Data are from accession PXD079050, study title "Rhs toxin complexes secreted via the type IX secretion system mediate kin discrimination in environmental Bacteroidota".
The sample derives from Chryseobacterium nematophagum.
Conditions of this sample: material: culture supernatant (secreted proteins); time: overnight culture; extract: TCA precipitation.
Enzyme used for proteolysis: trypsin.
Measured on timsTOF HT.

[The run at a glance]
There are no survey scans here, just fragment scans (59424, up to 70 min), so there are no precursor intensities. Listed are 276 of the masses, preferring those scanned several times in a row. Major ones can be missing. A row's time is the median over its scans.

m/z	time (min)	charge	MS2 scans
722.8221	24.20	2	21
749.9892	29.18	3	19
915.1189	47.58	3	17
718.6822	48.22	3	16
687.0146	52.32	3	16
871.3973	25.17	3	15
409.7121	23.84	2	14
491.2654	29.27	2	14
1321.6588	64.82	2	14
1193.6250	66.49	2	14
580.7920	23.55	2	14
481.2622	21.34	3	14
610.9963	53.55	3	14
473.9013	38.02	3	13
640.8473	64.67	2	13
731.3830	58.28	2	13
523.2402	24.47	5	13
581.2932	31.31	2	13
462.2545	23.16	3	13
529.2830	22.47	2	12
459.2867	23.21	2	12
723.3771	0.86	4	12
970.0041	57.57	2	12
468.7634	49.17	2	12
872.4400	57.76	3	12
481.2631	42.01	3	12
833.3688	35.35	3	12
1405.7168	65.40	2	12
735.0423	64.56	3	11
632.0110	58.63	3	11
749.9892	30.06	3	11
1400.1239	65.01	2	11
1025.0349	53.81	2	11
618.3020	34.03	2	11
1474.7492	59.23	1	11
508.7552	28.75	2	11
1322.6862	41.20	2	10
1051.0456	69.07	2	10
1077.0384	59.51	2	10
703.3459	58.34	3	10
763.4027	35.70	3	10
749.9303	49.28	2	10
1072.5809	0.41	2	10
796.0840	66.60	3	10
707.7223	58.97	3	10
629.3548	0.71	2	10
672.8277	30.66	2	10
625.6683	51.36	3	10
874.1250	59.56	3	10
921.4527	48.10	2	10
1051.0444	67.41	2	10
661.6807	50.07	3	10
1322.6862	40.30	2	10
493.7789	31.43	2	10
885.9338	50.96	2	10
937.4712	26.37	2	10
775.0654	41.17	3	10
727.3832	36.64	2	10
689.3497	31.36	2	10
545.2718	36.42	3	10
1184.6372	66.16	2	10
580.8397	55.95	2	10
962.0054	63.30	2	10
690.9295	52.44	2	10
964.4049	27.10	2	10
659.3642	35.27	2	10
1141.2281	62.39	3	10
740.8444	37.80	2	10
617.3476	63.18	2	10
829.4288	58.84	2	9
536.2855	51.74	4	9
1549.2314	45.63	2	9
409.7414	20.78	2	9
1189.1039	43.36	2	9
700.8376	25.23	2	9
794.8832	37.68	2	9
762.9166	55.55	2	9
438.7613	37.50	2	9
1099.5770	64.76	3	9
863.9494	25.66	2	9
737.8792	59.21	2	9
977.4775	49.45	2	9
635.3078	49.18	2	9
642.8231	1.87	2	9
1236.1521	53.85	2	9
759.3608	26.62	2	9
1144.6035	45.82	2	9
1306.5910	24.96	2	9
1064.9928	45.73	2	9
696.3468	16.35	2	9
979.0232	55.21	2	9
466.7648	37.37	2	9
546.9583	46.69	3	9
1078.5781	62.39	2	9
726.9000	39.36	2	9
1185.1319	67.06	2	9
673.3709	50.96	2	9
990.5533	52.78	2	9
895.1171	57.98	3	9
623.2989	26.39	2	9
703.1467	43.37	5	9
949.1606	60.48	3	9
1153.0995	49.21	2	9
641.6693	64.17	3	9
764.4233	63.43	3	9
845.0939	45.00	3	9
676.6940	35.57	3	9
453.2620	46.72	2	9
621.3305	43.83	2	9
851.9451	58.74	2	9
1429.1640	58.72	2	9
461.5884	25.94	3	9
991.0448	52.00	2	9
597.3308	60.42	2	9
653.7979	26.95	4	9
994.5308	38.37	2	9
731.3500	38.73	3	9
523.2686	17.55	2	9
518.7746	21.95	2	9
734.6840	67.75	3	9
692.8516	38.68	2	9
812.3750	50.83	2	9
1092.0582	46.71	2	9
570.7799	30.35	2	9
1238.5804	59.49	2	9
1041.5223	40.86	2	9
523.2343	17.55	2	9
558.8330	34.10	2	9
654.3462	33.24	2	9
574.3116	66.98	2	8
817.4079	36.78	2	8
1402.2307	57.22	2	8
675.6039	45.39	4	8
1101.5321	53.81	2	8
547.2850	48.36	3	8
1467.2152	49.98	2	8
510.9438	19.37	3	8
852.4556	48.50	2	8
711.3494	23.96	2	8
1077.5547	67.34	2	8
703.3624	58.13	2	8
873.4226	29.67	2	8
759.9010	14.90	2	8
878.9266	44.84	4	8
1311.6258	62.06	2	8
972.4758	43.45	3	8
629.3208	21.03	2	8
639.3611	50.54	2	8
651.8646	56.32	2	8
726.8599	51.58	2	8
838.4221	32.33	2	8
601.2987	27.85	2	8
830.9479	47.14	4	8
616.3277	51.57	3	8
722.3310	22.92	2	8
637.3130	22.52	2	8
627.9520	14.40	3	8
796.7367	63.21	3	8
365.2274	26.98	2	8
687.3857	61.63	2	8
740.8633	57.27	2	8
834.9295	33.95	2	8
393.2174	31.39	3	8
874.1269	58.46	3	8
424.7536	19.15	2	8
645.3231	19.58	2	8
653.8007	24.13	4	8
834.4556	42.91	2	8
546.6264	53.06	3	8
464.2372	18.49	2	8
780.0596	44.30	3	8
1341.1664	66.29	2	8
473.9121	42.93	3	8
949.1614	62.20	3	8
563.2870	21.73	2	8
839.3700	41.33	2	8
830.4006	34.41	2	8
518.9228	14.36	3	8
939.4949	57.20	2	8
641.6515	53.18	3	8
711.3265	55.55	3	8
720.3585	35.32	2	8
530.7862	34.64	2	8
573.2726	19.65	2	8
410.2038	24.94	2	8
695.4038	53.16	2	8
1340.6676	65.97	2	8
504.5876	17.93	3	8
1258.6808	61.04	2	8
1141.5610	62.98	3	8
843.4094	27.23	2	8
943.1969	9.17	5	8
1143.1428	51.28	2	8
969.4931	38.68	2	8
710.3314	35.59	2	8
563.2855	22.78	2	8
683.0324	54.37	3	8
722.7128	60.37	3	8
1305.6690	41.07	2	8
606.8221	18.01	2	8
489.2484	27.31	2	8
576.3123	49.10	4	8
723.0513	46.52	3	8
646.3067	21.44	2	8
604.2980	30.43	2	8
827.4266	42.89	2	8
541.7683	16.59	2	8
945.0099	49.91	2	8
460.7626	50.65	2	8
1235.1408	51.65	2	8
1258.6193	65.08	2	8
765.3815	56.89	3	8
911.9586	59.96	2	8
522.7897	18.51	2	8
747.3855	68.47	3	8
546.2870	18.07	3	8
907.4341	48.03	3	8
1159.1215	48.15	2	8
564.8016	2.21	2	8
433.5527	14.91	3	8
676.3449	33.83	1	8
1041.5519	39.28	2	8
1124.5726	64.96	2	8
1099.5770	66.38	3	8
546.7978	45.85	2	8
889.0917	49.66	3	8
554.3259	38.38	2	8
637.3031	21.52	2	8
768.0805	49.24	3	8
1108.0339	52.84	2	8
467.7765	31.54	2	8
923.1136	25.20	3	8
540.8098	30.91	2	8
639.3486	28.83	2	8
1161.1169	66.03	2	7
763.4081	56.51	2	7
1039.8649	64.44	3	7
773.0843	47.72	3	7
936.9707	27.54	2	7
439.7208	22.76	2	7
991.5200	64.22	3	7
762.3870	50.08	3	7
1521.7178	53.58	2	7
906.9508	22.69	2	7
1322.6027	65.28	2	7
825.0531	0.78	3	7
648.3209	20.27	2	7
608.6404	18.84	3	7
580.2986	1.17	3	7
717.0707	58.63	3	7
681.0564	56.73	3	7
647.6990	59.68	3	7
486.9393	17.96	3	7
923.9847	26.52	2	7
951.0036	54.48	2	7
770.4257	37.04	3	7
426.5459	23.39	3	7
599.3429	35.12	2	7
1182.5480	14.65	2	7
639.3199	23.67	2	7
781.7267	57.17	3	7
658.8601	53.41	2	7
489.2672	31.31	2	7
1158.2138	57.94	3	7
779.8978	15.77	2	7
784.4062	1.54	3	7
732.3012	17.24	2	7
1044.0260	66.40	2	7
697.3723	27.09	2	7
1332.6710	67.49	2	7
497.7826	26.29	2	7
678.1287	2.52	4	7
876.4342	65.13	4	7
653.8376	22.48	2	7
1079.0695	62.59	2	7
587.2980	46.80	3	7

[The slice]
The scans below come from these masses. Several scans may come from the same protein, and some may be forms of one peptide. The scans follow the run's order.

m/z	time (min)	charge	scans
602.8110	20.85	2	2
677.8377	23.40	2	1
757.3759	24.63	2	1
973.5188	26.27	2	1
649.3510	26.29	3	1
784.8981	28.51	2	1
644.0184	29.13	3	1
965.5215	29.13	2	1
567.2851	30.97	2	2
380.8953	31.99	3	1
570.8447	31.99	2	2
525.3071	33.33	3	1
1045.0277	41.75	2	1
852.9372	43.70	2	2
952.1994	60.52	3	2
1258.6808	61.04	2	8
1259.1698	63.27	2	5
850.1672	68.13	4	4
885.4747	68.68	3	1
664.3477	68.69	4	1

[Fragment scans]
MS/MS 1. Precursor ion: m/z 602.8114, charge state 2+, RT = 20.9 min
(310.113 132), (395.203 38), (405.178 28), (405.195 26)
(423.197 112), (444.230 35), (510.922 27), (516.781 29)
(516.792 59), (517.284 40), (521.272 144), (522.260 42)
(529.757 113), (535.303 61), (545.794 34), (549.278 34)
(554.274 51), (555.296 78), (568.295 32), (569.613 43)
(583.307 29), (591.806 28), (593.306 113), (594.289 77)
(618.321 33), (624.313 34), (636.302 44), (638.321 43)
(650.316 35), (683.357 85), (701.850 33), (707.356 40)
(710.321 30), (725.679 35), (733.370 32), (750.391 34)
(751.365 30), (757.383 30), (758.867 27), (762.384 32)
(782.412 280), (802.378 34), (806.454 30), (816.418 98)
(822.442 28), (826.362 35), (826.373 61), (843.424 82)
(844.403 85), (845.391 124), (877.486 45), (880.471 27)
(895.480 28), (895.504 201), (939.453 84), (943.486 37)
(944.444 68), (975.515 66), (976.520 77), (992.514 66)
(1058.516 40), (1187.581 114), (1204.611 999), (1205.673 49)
Peptide candidates: none found

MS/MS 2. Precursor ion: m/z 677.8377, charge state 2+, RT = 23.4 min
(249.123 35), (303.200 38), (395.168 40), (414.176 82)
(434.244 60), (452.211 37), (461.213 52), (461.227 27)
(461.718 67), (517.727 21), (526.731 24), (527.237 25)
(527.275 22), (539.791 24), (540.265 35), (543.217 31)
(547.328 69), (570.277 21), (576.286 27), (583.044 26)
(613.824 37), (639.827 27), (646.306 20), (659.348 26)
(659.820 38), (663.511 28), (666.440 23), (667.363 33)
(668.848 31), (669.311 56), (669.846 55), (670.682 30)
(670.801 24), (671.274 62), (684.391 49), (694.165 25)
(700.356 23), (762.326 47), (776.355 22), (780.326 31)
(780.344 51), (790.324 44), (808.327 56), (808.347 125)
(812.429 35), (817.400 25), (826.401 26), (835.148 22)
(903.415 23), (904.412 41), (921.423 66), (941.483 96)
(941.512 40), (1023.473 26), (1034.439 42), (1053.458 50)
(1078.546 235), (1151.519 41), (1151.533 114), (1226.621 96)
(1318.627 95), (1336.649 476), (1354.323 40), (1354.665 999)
Peptide candidates:
#1 EFHEQHLMVGK - 0.99
Protein: DUF1543 domain-containing protein (D1632_07855, A0A3M7LBR9)
Peaks accounted for: {"303.200": "y3", "434.244": "y4", "547.328": "y5", "684.391": "y6", "812.429": "y7", "941.483": "y8", "1078.546": "y9", "414.176": "b3", "543.217": "b4", "671.274": "b5", "808.347": "b6", "921.423": "b7", "461.213": "b7²⁺", "526.731": "b8²⁺", "1151.533": "b9", "667.363": "y6-NH3", "790.324": "b6-H2O", "903.415": "b7-H2O", "904.412": "b7-NH3", "452.211": "b7-H2O²⁺", "1034.439": "b8-H2O", "517.727": "b8-H2O²⁺", "249.123": "a2", "780.344": "a6", "669.311": "precursor-NH3²⁺", "395.168": "int(HEQ)", "527.237": "b8²⁺ 13C"}

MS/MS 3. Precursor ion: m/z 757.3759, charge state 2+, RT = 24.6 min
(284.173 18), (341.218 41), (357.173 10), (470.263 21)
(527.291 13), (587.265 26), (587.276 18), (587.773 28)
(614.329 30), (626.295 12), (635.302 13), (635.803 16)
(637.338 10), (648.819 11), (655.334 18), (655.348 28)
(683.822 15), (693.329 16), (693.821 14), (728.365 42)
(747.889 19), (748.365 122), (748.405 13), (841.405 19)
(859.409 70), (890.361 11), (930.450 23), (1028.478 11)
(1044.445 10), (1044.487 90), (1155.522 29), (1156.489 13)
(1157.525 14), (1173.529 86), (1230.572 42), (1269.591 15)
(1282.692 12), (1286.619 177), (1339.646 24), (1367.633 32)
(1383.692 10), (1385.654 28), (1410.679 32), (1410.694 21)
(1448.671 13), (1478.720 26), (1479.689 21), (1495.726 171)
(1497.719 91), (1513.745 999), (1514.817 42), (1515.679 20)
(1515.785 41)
Peptide candidates:
#1 NIIENAMNSKDHK - 0.99
Protein: Fasciclin domain-containing protein (D1632_11320, A0A3M7LCB4)
Peaks accounted for: {"284.173": "y2", "527.291": "y4", "614.329": "y5", "728.365": "y6", "859.409": "y7", "930.450": "y8", "1044.487": "y9", "1173.529": "y10", "587.265": "y10²⁺", "1286.619": "y11", "341.218": "b3", "470.263": "b4", "655.334": "b6", "1230.572": "b11", "1367.633": "b12", "841.405": "y7-H2O", "1155.522": "y10-H2O", "1156.489": "y10-NH3", "1269.591": "y11-NH3", "635.302": "y11-NH3²⁺", "637.338": "b6-H2O", "1339.646": "a12", "748.365": "precursor-H2O²⁺", "1513.745": "precursor", "357.173": "int(IEN)", "587.773": "y10²⁺ 13C", "635.803": "y11-NH3²⁺ 13C"}

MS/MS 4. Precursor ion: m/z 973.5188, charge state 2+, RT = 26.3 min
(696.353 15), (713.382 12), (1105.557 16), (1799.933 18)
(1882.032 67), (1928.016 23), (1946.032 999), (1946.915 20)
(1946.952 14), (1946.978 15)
Peptide candidates:
#1 GTVENLVKPENKEM(ox)LTK - 0.60
#2 none of these - 0.40
Protein: Fasciclin domain-containing protein (D1632_11320, A0A3M7LCB4), if the peptide is right
Peaks accounted for: {"1105.557": "y9", "713.382": "b7", "1799.933": "b16", "696.353": "b7-NH3", "1946.032": "precursor"}

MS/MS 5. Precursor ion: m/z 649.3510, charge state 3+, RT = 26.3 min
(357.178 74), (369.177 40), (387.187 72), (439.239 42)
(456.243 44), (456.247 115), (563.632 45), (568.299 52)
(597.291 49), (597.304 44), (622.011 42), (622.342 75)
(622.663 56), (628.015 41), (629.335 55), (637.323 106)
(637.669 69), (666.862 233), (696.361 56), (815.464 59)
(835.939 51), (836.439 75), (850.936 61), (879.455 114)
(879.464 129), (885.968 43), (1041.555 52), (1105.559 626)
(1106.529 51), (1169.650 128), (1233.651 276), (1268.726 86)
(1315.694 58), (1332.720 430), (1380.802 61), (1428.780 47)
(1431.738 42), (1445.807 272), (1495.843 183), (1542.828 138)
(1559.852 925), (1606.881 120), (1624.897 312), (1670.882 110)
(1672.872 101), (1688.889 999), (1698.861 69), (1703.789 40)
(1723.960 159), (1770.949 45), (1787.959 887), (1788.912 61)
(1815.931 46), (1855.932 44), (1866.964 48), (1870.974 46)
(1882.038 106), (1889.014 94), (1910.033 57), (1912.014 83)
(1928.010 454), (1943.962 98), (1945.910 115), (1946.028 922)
Peptide candidates:
#1 GTVENLVKPENKEM(ox)LTK - 0.99
Protein: Fasciclin domain-containing protein (D1632_11320, A0A3M7LCB4)
Peaks accounted for: {"637.323": "y5", "879.464": "y7", "1105.559": "y9", "1233.651": "y10", "1332.720": "y11", "666.862": "y11²⁺", "1445.807": "y12", "1559.852": "y13", "1688.889": "y14", "563.632": "y14³⁺", "1787.959": "y15", "1889.014": "y16", "387.187": "b4", "1698.861": "b15", "815.464": "y7-CH4SO", "1041.555": "y9-CH4SO", "1169.650": "y10-CH4SO", "1268.726": "y11-CH4SO", "1315.694": "y11-NH3", "1428.780": "y12-NH3", "1495.843": "y13-CH4SO", "1542.828": "y13-NH3", "1624.897": "y14-CH4SO", "1670.882": "y14-H2O", "835.939": "y14-H2O²⁺", "836.439": "y14-NH3²⁺", "1723.960": "y15-CH4SO", "1770.949": "y15-NH3", "885.968": "y15-NH3²⁺", "369.177": "b4-H2O", "597.291": "b6-NH3", "696.361": "b7-NH3", "628.015": "precursor-CH4SO³⁺", "1946.028": "precursor", "357.178": "int(ENL)", "456.247": "int(VENL)"}

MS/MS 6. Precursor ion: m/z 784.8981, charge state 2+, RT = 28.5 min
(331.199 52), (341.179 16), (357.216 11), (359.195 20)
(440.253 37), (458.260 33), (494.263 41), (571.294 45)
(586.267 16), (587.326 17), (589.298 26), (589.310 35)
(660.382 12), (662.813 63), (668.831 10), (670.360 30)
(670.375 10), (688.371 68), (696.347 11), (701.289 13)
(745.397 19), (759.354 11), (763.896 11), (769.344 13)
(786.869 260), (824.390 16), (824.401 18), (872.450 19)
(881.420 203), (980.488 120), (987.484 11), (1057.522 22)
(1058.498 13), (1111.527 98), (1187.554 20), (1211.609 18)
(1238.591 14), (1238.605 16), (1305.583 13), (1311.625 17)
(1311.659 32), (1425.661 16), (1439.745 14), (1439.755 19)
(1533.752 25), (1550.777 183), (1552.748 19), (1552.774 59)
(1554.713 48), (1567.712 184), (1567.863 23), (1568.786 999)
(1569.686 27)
Peptide candidates:
#1 EKTVMVGGAAMYPSK - 0.99
Protein: Fasciclin domain-containing protein (D1632_11320, A0A3M7LCB4)
Peaks accounted for: {"331.199": "y3", "494.263": "y4", "696.347": "y6", "824.401": "y8", "881.420": "y9", "980.488": "y10", "1111.527": "y11", "1311.659": "y13", "1439.745": "y14", "359.195": "b3", "458.260": "b4", "589.298": "b5", "688.371": "b6", "745.397": "b7", "1238.591": "b12", "341.179": "b3-H2O", "440.253": "b4-H2O", "571.294": "b5-H2O", "670.360": "b6-H2O", "1057.522": "b11-H2O", "1058.498": "b11-NH3", "660.382": "a6", "1568.786": "precursor"}

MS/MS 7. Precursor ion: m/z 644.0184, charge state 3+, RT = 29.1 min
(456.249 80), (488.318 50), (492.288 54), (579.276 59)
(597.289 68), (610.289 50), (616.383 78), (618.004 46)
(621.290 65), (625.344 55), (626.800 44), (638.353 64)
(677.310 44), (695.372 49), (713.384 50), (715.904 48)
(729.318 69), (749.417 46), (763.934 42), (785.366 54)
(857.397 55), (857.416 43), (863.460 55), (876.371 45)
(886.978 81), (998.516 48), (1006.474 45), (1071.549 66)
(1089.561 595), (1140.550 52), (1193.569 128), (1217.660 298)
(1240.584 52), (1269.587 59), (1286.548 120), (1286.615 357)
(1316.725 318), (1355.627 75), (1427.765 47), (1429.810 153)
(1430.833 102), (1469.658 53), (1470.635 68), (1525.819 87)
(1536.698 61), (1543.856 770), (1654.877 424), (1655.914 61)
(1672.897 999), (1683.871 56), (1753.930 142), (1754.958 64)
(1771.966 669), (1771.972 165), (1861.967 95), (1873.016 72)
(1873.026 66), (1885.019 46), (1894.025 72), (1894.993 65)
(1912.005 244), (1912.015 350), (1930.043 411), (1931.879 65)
Against scan 5, the neutral mass is about 16.00 Da lighter. Shifted by that mass: that scan's y7 to 863.460, y9 to 1089.561, y10 to 1217.660, y11 to 1316.725, y12 to 1429.810.
Peptide candidates:
#1 GTVENLVKPENKEMLTK - 0.99
Protein: Fasciclin domain-containing protein (D1632_11320, A0A3M7LCB4)
Peaks accounted for: {"492.288": "y4", "749.417": "y6", "863.460": "y7", "1089.561": "y9", "1217.660": "y10", "1316.725": "y11", "1429.810": "y12", "1543.856": "y13", "1672.897": "y14", "1771.966": "y15", "1873.016": "y16", "713.384": "b7", "1071.549": "y9-H2O", "1654.877": "y14-H2O", "597.289": "b6-NH3", "695.372": "b7-H2O", "1930.043": "precursor", "456.249": "int(VENL)"}

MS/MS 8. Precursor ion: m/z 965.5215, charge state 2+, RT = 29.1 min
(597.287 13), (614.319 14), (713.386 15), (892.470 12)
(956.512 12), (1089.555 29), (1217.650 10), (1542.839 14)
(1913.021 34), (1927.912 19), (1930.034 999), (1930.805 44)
Same neutral mass as scan 7, in a different charge state and at about the same time. Shared peaks include scan 7's b7, y9 and y10.
Peptide candidates:
#1 GTVENLVKPENKEMLTK - 0.90
Protein: Fasciclin domain-containing protein (D1632_11320, A0A3M7LCB4)
Peaks accounted for: {"1089.555": "y9", "1217.650": "y10", "614.319": "b6", "713.386": "b7", "892.470": "b16²⁺", "597.287": "b6-NH3", "956.512": "precursor-H2O²⁺", "1930.034": "precursor"}

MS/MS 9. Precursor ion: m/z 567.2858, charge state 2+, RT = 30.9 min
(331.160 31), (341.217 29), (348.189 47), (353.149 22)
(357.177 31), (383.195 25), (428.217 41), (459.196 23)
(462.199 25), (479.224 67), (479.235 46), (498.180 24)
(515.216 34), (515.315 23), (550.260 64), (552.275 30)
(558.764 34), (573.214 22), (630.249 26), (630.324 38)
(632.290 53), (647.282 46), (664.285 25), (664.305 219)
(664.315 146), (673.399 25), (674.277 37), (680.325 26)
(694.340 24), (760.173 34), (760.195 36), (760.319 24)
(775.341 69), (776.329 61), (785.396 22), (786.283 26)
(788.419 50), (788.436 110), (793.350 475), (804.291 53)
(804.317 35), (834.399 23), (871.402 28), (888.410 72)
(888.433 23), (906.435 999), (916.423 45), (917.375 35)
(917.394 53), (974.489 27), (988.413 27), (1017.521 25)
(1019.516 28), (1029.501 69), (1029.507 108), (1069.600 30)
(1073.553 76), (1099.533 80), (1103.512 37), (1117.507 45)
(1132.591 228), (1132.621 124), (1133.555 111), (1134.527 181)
Compared with scan 3, the neutral mass is about 380.18 Da lighter. Shared peaks include scan 3's b3. Shifted by that mass: that scan's y6 to 348.189 (y3 here), y7 to 479.224 (y4 here), y8 to 550.260 (y5 here), y9 to 664.305 (y6 here), y10 to 793.350 (y7 here).
Peptide candidates:
#1 NIIENAMNSK - 0.99
Protein: Fasciclin domain-containing protein (D1632_11320, A0A3M7LCB4)
Peaks accounted for: {"348.189": "y3", "479.224": "y4", "550.260": "y5", "664.305": "y6", "793.350": "y7", "906.435": "y8", "1019.516": "y9", "341.217": "b3", "331.160": "y3-NH3", "462.199": "y4-NH3", "647.282": "y6-NH3", "775.341": "y7-H2O", "776.329": "y7-NH3", "888.433": "y8-H2O", "558.764": "precursor-NH3²⁺", "1133.555": "precursor", "357.177": "int(IEN)"}

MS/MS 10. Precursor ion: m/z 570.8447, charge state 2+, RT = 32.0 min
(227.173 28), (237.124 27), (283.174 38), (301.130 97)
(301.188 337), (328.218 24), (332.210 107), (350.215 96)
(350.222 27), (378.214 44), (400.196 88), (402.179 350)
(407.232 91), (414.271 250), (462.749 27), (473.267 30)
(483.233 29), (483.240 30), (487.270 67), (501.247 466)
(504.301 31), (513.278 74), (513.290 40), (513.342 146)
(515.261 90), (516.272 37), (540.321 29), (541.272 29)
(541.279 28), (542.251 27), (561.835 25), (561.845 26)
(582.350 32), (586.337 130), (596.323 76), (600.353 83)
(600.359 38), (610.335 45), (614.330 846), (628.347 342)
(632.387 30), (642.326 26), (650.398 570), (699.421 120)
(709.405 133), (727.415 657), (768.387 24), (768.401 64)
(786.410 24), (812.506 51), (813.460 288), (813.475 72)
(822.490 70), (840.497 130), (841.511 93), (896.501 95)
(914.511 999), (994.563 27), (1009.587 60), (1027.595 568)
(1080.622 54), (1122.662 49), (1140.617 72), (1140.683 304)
Peptide candidates:
#1 ILTYHVLPGK - 0.99
Protein: Fasciclin domain-containing protein (D1632_11320, A0A3M7LCB4)
Peaks accounted for: {"301.188": "y3", "414.271": "y4", "513.342": "y5", "650.398": "y6", "813.460": "y7", "407.232": "y7²⁺", "914.511": "y8", "1027.595": "y9", "227.173": "b2", "328.218": "b3", "628.347": "b5", "727.415": "b6", "840.497": "b7", "994.563": "b9", "283.174": "y3-H2O", "896.501": "y8-H2O", "1009.587": "y9-H2O", "610.335": "b5-H2O", "709.405": "b6-H2O", "822.490": "b7-H2O", "600.353": "a5", "699.421": "a6", "812.506": "a7", "561.835": "precursor-H2O²⁺", "1140.683": "precursor", "301.130": "int(YH)", "400.196": "int(YHV)", "402.179": "int(TYH)", "501.247": "int(TYHV)", "513.278": "int(YHVL)", "515.261": "int(LTYH)"}

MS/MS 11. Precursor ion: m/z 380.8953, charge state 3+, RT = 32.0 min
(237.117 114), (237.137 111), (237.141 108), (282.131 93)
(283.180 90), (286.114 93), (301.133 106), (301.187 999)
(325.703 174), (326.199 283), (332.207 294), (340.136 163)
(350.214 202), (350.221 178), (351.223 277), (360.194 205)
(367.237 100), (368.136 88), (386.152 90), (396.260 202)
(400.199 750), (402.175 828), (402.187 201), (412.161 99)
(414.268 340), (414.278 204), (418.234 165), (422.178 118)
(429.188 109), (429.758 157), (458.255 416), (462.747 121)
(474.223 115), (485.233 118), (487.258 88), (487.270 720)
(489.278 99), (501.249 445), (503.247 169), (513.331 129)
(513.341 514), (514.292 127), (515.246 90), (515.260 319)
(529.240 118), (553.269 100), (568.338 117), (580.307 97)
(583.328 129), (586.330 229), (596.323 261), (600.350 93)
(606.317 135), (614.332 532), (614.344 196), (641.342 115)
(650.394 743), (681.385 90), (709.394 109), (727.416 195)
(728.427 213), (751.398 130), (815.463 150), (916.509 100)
Same neutral mass as scan 10, at another charge and at about the same time. Recurring here: that scan's b6, y3, y4, y5 and y6.
Peptide candidates:
#1 ILTYHVLPGK - 0.99
Protein: Fasciclin domain-containing protein (D1632_11320, A0A3M7LCB4)
Peaks accounted for: {"301.187": "y3", "414.268": "y4", "513.341": "y5", "650.394": "y6", "325.703": "y6²⁺", "514.292": "y9²⁺", "727.416": "b6", "396.260": "y4-H2O", "709.394": "b6-H2O", "350.221": "int(HVL)", "367.237": "int(VLPG)", "400.199": "int(YHV)", "402.175": "int(TYH)", "501.249": "int(TYHV)", "515.260": "int(LTYH)"}

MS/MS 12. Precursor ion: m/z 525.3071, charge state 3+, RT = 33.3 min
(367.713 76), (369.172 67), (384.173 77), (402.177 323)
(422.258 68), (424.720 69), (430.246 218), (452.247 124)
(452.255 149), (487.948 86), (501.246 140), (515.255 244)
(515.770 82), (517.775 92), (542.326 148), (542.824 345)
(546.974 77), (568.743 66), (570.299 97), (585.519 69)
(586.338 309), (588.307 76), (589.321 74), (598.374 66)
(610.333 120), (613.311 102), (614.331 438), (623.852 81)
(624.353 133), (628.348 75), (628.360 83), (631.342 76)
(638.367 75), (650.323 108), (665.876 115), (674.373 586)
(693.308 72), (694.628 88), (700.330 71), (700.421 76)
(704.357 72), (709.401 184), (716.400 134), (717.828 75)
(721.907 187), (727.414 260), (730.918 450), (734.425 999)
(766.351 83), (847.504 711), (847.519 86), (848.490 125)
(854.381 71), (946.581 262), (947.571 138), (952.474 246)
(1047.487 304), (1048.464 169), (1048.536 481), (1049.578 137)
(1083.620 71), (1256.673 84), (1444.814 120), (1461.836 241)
Relative to scan 10, the neutral mass is about 433.22 Da heavier. Shared peaks include that scan's b5 and b6. Moved by the same mass, divided by the ion's charge: scan 10's y3 to 734.425 (y7 here), y4 to 847.504 (y8 here), y5 to 946.581 (y9 here), y6 to 1083.620 (y10 here), y7²⁺ to 623.852 (y11²⁺ here).
Peptide candidates:
#1 ILTYHVLPGKFSAK - 0.99
Protein: Fasciclin domain-containing protein (D1632_11320, A0A3M7LCB4)
Peaks accounted for: {"452.247": "y4", "734.425": "y7", "367.713": "y7²⁺", "847.504": "y8", "946.581": "y9", "1083.620": "y10", "542.326": "y10²⁺", "623.852": "y11²⁺", "674.373": "y12²⁺", "730.918": "y13²⁺", "628.348": "b5", "727.414": "b6", "716.400": "y7-H2O", "721.907": "y13-H2O²⁺", "610.333": "b5-H2O", "709.401": "b6-H2O", "402.177": "int(TYH)", "430.246": "int(PGKF)", "501.246": "int(TYHV)"}

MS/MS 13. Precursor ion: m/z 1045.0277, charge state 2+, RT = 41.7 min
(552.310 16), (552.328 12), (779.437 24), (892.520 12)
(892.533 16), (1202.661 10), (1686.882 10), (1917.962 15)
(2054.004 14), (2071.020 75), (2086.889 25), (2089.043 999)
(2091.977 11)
Peptide candidates:
#1 GNGSSENQLYFINLGGYKK - 0.90
Protein: DUF1543 domain-containing protein (D1632_07855, A0A3M7LBR9)
Peaks accounted for: {"552.310": "y5", "779.437": "y7", "892.520": "y8", "1202.661": "y10", "1686.882": "y14", "1917.962": "y17"}

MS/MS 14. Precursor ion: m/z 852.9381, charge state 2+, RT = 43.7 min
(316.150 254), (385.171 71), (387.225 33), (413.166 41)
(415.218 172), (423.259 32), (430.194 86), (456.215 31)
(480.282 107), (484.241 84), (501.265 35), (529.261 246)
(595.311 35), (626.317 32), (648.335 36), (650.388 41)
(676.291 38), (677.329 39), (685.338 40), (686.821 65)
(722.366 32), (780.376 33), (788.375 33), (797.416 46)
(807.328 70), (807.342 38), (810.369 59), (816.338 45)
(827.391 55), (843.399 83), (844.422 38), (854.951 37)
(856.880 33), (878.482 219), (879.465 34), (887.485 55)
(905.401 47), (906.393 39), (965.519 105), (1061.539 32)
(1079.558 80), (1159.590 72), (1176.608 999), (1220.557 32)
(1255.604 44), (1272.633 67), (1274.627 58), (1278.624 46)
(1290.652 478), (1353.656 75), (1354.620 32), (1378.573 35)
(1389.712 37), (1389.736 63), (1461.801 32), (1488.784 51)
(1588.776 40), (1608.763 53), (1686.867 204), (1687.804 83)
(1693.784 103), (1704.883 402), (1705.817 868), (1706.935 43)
Peptide candidates:
#1 TDVVNPNSPMGLGYLK - 0.99
Protein: DUF1543 domain-containing protein (D1632_07855, A0A3M7LBR9)
Peaks accounted for: {"423.259": "y3", "480.282": "y4", "650.388": "y6", "878.482": "y8", "965.519": "y9", "1079.558": "y10", "1176.608": "y11", "1290.652": "y12", "1389.712": "y13", "1488.784": "y14", "316.150": "b3", "415.218": "b4", "529.261": "b5", "626.317": "b6", "827.391": "b8", "1061.539": "y10-H2O", "1159.590": "y11-NH3", "1272.633": "y12-H2O", "810.369": "b8-NH3", "387.225": "a4", "501.265": "a5", "844.422": "precursor-NH3²⁺"}
Looks chimeric with: ILVDDELVMEENER [z=2] - y5 676.291, b6 685.338, y6 807.328, y11 1378.573

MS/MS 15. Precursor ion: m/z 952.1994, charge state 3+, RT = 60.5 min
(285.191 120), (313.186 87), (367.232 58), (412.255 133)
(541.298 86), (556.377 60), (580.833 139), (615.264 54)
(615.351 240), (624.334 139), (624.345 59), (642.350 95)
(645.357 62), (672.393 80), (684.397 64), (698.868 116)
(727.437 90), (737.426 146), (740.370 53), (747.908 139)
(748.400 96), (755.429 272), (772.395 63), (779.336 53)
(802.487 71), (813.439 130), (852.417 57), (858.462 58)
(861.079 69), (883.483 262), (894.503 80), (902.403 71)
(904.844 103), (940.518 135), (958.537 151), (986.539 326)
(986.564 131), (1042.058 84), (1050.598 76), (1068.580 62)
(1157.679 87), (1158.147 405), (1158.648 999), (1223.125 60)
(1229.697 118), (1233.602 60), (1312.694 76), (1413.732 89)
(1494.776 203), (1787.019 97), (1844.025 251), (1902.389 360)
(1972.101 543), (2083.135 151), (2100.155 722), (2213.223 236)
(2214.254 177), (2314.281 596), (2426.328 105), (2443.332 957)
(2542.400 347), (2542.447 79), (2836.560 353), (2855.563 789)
Peptide candidates:
#1 AAGLVETLQGAGPFTVLAPTDAAFAKLPK - 0.99
Protein: Fasciclin domain-containing protein (D1632_11320, A0A3M7LCB4)
Peaks accounted for: {"556.377": "y5", "1158.648": "y11", "1229.697": "y12", "615.351": "y12²⁺", "1787.019": "y17", "1844.025": "y18", "1972.101": "y20", "986.539": "y20²⁺", "2100.155": "y21", "1050.598": "y21²⁺", "2213.223": "y22", "2314.281": "y23", "2443.332": "y24", "2542.400": "y25", "904.844": "y27³⁺", "313.186": "b4", "412.255": "b5", "541.298": "b6", "642.350": "b7", "755.429": "b8", "883.483": "b9", "940.518": "b10", "1068.580": "b12", "1312.694": "b14", "1413.732": "b15", "2083.135": "y21-NH3", "1042.058": "y21-NH3²⁺", "2426.328": "y24-NH3", "624.334": "b7-H2O", "737.426": "b8-H2O", "1494.776": "b16-H2O", "285.191": "a4", "727.437": "a8"}

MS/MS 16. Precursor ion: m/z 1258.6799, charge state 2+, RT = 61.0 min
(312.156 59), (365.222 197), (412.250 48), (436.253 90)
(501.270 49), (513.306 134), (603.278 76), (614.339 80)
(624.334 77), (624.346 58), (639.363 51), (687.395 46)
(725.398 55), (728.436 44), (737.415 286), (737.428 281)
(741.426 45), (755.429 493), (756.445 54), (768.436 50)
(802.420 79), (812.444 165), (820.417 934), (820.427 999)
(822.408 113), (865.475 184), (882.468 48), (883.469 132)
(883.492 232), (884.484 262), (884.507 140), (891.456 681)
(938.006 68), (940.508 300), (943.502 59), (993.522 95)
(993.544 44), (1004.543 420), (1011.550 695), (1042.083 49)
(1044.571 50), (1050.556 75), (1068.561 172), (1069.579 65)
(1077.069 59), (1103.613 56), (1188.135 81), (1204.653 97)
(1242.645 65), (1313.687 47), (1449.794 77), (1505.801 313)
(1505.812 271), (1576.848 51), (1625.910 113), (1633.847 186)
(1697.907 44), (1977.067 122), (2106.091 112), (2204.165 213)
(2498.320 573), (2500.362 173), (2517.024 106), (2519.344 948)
Relative to scan 15, this peptide measures about 338.23 Da lighter. The peaks in common include that scan's b5, b8, b9, b10 and b12. Shifted by that mass: that scan's y11 to 820.417 (y8 here), y12 to 891.456 (y9 here), y18 to 1505.801 (y15 here), y20 to 1633.847 (y17 here), y25 to 2204.165 (y22 here).
Peptide candidates:
#1 AAGLVETLQGAGPFTVLAPTDAAFAK - 0.99
Protein: Fasciclin domain-containing protein (D1632_11320, A0A3M7LCB4)
Peaks accounted for: {"365.222": "y3", "436.253": "y4", "820.417": "y8", "891.456": "y9", "1004.543": "y10", "1103.613": "y11", "1204.653": "y12", "1505.801": "y15", "1576.848": "y16", "1633.847": "y17", "938.006": "y19²⁺", "2204.165": "y22", "412.250": "b5", "755.429": "b8", "883.492": "b9", "940.508": "b10", "1011.550": "b11", "1068.561": "b12", "1625.910": "b17", "802.420": "y8-H2O", "624.334": "b7-H2O", "737.415": "b8-H2O", "865.475": "b9-H2O", "993.544": "b11-H2O", "1050.556": "b12-H2O", "603.278": "int(PTDAAF)"}

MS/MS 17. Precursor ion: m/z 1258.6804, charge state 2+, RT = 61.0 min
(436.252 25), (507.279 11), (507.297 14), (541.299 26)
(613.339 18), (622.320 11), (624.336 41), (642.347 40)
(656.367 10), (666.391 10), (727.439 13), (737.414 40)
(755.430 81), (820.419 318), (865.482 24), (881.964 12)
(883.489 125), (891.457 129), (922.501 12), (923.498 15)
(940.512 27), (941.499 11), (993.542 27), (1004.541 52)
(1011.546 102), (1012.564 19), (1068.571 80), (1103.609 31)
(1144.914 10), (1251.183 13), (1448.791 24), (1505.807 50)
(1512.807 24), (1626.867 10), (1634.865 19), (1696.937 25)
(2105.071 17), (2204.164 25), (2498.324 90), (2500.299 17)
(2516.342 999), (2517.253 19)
Same precursor as scan 16 and at about the same time. The peaks in common include that scan's b12, y4, y8, y9, y10, y11, y15 and y22.
Peptide candidates:
#1 AAGLVETLQGAGPFTVLAPTDAAFAK - 0.99
Protein: Fasciclin domain-containing protein (D1632_11320, A0A3M7LCB4)
Peaks accounted for: {"436.252": "y4", "507.297": "y5", "622.320": "y6", "820.419": "y8", "891.457": "y9", "1004.541": "y10", "1103.609": "y11", "1448.791": "y14", "1505.807": "y15", "2204.164": "y22", "541.299": "b6", "642.347": "b7", "755.430": "b8", "883.489": "b9", "940.512": "b10", "1011.546": "b11", "1068.571": "b12", "1512.807": "b16", "1696.937": "b18", "624.336": "b7-H2O", "737.414": "b8-H2O", "865.482": "b9-H2O", "922.501": "b10-H2O", "993.542": "b11-H2O", "727.439": "a8", "2516.342": "precursor"}

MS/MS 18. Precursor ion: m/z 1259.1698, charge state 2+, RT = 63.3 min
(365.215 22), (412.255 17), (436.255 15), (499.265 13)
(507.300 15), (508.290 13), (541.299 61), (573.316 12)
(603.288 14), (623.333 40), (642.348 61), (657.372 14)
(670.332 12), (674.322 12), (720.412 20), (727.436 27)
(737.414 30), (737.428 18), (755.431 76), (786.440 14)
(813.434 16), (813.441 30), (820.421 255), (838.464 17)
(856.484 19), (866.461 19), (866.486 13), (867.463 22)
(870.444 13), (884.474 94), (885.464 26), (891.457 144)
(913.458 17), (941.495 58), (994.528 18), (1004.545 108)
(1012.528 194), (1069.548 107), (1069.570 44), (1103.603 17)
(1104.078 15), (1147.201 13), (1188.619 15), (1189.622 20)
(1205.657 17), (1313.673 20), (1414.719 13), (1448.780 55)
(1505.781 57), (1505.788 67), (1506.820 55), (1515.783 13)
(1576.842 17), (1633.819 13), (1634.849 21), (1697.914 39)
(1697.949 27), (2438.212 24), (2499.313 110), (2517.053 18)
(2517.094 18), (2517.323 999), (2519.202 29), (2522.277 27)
Against scan 17, this peptide measures about 0.98 Da heavier. The peaks in common include that scan's y4, y5, y8, y9, y10, y11, y14 and y15. Moved by the same mass: scan 17's b9 to 884.474, b10 to 941.495, b11 to 1012.528, b12 to 1069.548, b18 to 1697.914.
Peptide candidates:
#1 AAGLVETLQ(deam)GAGPFTVLAPTDAAFAK - 0.98
Protein: Fasciclin domain-containing protein (D1632_11320, A0A3M7LCB4)
Peaks accounted for: {"365.215": "y3", "436.255": "y4", "507.300": "y5", "820.421": "y8", "891.457": "y9", "1004.545": "y10", "1103.603": "y11", "1448.780": "y14", "1505.788": "y15", "1576.842": "y16", "412.255": "b5", "541.299": "b6", "642.348": "b7", "755.431": "b8", "884.474": "b9", "941.495": "b10", "1012.528": "b11", "1069.548": "b12", "1313.673": "b14", "1414.719": "b15", "1697.914": "b18", "737.414": "b8-H2O", "866.461": "b9-H2O", "994.528": "b11-H2O", "727.436": "a8", "856.484": "a9", "2517.323": "precursor"}

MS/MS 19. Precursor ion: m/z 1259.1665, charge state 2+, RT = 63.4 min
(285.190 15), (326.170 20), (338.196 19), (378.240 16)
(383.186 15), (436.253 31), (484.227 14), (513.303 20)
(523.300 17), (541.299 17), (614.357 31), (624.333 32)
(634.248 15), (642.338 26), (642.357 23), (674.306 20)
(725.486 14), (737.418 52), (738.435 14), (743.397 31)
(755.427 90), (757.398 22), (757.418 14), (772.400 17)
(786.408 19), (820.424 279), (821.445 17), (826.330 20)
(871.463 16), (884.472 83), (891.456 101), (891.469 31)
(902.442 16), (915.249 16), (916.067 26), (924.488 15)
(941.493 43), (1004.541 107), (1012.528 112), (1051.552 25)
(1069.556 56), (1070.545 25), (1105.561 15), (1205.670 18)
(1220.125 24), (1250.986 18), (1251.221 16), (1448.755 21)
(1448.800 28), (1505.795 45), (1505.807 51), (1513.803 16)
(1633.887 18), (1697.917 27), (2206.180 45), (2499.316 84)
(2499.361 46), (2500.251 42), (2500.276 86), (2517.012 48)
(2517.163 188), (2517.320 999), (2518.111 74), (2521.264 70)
Same precursor as scan 18 and at about the same time. Shared peaks include that scan's b12, b18, y4, y8, y9, y10, y14 and y15.
Peptide candidates:
#1 AAGLVETLQ(deam)GAGPFTVLAPTDAAFAK - 0.90
Protein: Fasciclin domain-containing protein (D1632_11320, A0A3M7LCB4)
Peaks accounted for: {"436.253": "y4", "820.424": "y8", "891.456": "y9", "1004.541": "y10", "1448.800": "y14", "1505.795": "y15", "1633.887": "y17", "541.299": "b6", "642.338": "b7", "755.427": "b8", "884.472": "b9", "941.493": "b10", "1012.528": "b11", "1069.556": "b12", "1513.803": "b16", "1697.917": "b18", "624.333": "b7-H2O", "737.418": "b8-H2O", "1051.552": "b12-H2O", "513.303": "a6", "2517.320": "precursor"}

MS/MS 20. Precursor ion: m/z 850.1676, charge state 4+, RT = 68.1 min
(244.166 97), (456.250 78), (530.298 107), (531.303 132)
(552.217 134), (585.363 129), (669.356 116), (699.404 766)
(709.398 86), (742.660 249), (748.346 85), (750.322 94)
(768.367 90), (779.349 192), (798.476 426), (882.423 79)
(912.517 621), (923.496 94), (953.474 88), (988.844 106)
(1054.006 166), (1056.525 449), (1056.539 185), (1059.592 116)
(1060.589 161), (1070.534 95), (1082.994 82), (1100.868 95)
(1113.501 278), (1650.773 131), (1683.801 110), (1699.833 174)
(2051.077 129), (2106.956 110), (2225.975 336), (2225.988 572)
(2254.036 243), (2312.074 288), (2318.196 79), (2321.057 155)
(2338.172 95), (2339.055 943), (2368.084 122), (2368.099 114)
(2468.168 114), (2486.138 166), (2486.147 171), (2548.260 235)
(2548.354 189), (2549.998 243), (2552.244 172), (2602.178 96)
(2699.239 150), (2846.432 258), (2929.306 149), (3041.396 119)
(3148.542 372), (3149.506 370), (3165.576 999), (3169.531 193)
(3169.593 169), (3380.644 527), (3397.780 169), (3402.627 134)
Peptide candidates:
#1 TMGFDGAVSHIDDKHGVDIDDIFNVNDILPK - 0.90
Protein: DUF1543 domain-containing protein (D1632_07855, A0A3M7LBR9)
Peaks accounted for: {"244.166": "y2", "585.363": "y5", "699.404": "y6", "798.476": "y7", "912.517": "y8", "1059.592": "y9", "530.298": "y9²⁺", "2846.432": "y26", "3165.576": "y29", "552.217": "b5", "779.349": "b8", "2225.975": "b21", "1113.501": "b21²⁺", "742.660": "b21³⁺", "2339.055": "b22", "2486.138": "b23", "2699.239": "b25", "3041.396": "b28", "953.474": "y17-H2O²⁺", "3148.542": "y29-NH3", "2321.057": "b22-H2O", "2468.168": "b23-H2O", "456.250": "int(NDIL)"}

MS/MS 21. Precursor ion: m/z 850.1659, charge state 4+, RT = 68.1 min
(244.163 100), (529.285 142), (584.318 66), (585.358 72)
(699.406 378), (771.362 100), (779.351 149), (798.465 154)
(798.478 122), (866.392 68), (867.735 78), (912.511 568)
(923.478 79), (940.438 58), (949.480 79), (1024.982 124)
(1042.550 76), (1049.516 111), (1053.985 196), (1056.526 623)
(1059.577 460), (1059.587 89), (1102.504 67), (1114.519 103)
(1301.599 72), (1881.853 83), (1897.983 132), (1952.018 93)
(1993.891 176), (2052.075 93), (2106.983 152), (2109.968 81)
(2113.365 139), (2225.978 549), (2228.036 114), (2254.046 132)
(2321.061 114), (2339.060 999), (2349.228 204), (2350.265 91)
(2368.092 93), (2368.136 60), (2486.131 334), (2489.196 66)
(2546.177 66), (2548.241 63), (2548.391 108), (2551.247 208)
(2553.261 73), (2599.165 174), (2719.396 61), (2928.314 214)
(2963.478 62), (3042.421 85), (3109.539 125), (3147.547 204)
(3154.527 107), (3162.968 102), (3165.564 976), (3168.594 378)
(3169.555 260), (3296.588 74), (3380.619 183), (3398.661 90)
Same precursor as scan 20 and at about the same time. Shared peaks include that scan's b23, y2, y5, y6, y7, y8, y9 and y29.
Peptide candidates:
#1 TMGFDGAVSHIDDKHGVDIDDIFNVNDILPK - 0.90
Protein: DUF1543 domain-containing protein (D1632_07855, A0A3M7LBR9)
Peaks accounted for: {"244.163": "y2", "585.358": "y5", "699.406": "y6", "798.478": "y7", "912.511": "y8", "1059.587": "y9", "2052.075": "y18", "949.480": "y26³⁺", "3165.564": "y29", "3296.588": "y30", "779.351": "b8", "2225.978": "b21", "2339.060": "b22", "2486.131": "b23", "2928.314": "b27", "3154.527": "b29", "1042.550": "y9-NH3", "3147.547": "y29-H2O", "2321.061": "b22-H2O"}

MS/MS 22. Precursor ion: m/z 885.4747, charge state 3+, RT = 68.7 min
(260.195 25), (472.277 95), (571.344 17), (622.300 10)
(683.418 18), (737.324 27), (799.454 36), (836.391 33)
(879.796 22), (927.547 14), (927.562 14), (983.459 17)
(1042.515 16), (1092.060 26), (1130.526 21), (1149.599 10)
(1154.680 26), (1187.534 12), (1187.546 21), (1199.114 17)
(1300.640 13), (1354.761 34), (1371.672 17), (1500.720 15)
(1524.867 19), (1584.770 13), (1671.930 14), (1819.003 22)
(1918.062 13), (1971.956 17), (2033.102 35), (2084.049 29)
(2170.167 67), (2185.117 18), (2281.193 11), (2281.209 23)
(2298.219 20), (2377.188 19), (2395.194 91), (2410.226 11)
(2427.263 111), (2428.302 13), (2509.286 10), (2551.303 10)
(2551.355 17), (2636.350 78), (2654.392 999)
Peptide candidates:
#1 NIEQHDVFFGIAENLKDLVPDIK - 0.99
Protein: DUF1543 domain-containing protein (D1632_07855, A0A3M7LBR9)
Peaks accounted for: {"260.195": "y2", "472.277": "y4", "571.344": "y5", "799.454": "y7", "927.547": "y8", "1154.680": "y10", "1354.761": "y12", "1524.867": "y14", "1671.930": "y15", "1819.003": "y16", "1918.062": "y17", "2033.102": "y18", "2170.167": "y19", "2298.219": "y20", "1149.599": "y20²⁺", "2427.263": "y21", "622.300": "b5", "737.324": "b6", "836.391": "b7", "983.459": "b8", "1130.526": "b9", "1187.546": "b10", "1300.640": "b11", "1371.672": "b12", "1500.720": "b13", "2084.049": "b18", "1042.515": "b18²⁺", "1092.060": "b19²⁺", "2395.194": "b21", "2281.193": "y20-NH3", "2410.226": "y21-NH3", "2377.188": "b21-H2O", "879.796": "precursor-NH3³⁺", "2654.392": "precursor"}

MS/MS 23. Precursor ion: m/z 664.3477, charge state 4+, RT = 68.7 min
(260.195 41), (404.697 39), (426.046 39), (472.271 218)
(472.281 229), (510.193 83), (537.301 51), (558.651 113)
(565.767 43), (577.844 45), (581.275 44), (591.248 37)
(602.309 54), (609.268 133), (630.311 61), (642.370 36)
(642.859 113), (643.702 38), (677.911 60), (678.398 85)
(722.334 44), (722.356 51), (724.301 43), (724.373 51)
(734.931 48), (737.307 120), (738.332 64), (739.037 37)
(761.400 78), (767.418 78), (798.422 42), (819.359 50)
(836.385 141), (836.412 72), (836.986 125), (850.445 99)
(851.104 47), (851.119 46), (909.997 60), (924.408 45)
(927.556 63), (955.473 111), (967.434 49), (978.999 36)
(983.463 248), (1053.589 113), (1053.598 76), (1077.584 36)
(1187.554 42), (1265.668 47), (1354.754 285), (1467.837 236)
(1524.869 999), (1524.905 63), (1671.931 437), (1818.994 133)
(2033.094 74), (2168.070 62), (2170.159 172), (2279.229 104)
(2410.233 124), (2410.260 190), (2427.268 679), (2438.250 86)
Same neutral mass as scan 22, at another charge and at about the same time. The peaks in common include that scan's y8, y12, y14, y15, y16, y18, y19 and y21.
Peptide candidates:
#1 NIEQHDVFFGIAENLKDLVPDIK - 0.99
Protein: DUF1543 domain-containing protein (D1632_07855, A0A3M7LBR9)
Peaks accounted for: {"260.195": "y2", "472.281": "y4", "927.556": "y8", "577.844": "y10²⁺", "642.370": "y11²⁺", "1354.754": "y12", "1467.837": "y13", "1524.869": "y14", "1671.931": "y15", "1818.994": "y16", "909.997": "y16²⁺", "2033.094": "y18", "2170.159": "y19", "2427.268": "y21", "737.307": "b6", "836.385": "b7", "983.463": "b8", "565.767": "b9²⁺", "1187.554": "b10", "2410.233": "y21-NH3", "819.359": "b7-NH3", "510.193": "int(EQHD)"}

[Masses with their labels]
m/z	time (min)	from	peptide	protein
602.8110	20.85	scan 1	unassigned	-
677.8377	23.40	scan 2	EFHEQHLMVGK	DUF1543 domain-containing protein (A0A3M7LBR9)
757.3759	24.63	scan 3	NIIENAMNSKDHK	Fasciclin domain-containing protein (A0A3M7LCB4)
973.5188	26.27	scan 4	GTVENLVKPENKEM(ox)LTK (uncertain)	Fasciclin domain-containing protein (A0A3M7LCB4), if the peptide is right
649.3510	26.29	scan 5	GTVENLVKPENKEM(ox)LTK	Fasciclin domain-containing protein (A0A3M7LCB4)
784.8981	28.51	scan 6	EKTVMVGGAAMYPSK	Fasciclin domain-containing protein (A0A3M7LCB4)
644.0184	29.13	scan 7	GTVENLVKPENKEMLTK	Fasciclin domain-containing protein (A0A3M7LCB4)
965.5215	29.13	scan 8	GTVENLVKPENKEMLTK	Fasciclin domain-containing protein (A0A3M7LCB4)
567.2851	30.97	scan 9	NIIENAMNSK	Fasciclin domain-containing protein (A0A3M7LCB4)
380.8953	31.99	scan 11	ILTYHVLPGK	Fasciclin domain-containing protein (A0A3M7LCB4)
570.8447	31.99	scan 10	ILTYHVLPGK	Fasciclin domain-containing protein (A0A3M7LCB4)
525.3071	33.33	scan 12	ILTYHVLPGKFSAK	Fasciclin domain-containing protein (A0A3M7LCB4)
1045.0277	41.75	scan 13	GNGSSENQLYFINLGGYKK	DUF1543 domain-containing protein (A0A3M7LBR9)
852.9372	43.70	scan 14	TDVVNPNSPMGLGYLK	DUF1543 domain-containing protein (A0A3M7LBR9)
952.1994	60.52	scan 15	AAGLVETLQGAGPFTVLAPTDAAFAKLPK	Fasciclin domain-containing protein (A0A3M7LCB4)
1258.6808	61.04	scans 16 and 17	AAGLVETLQGAGPFTVLAPTDAAFAK	Fasciclin domain-containing protein (A0A3M7LCB4)
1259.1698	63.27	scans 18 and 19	AAGLVETLQ(deam)GAGPFTVLAPTDAAFAK	Fasciclin domain-containing protein (A0A3M7LCB4)
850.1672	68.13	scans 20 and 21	TMGFDGAVSHIDDKHGVDIDDIFNVNDILPK	DUF1543 domain-containing protein (A0A3M7LBR9)
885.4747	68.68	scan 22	NIEQHDVFFGIAENLKDLVPDIK	DUF1543 domain-containing protein (A0A3M7LBR9)
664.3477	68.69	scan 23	NIEQHDVFFGIAENLKDLVPDIK	DUF1543 domain-containing protein (A0A3M7LBR9)

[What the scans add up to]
- Scans 2, 13, 14, 20, 21, 22 and 23: 5 peptides of DUF1543 domain-containing protein (D1632_07855, A0A3M7LBR9). These scans cover residues 16-38, 70-88, 93-103, 120-150 and 163-178 of its 183 residues.
- Scans 3, 5, 6, 7, 8, 9, 10, 11, 12, 15, 16, 17, 18 and 19: 8 peptides of Fasciclin domain-containing protein (D1632_11320, A0A3M7LCB4). These scans cover residues 30-57 and 65-124 of its 189 residues. Scan 4 may belong here too.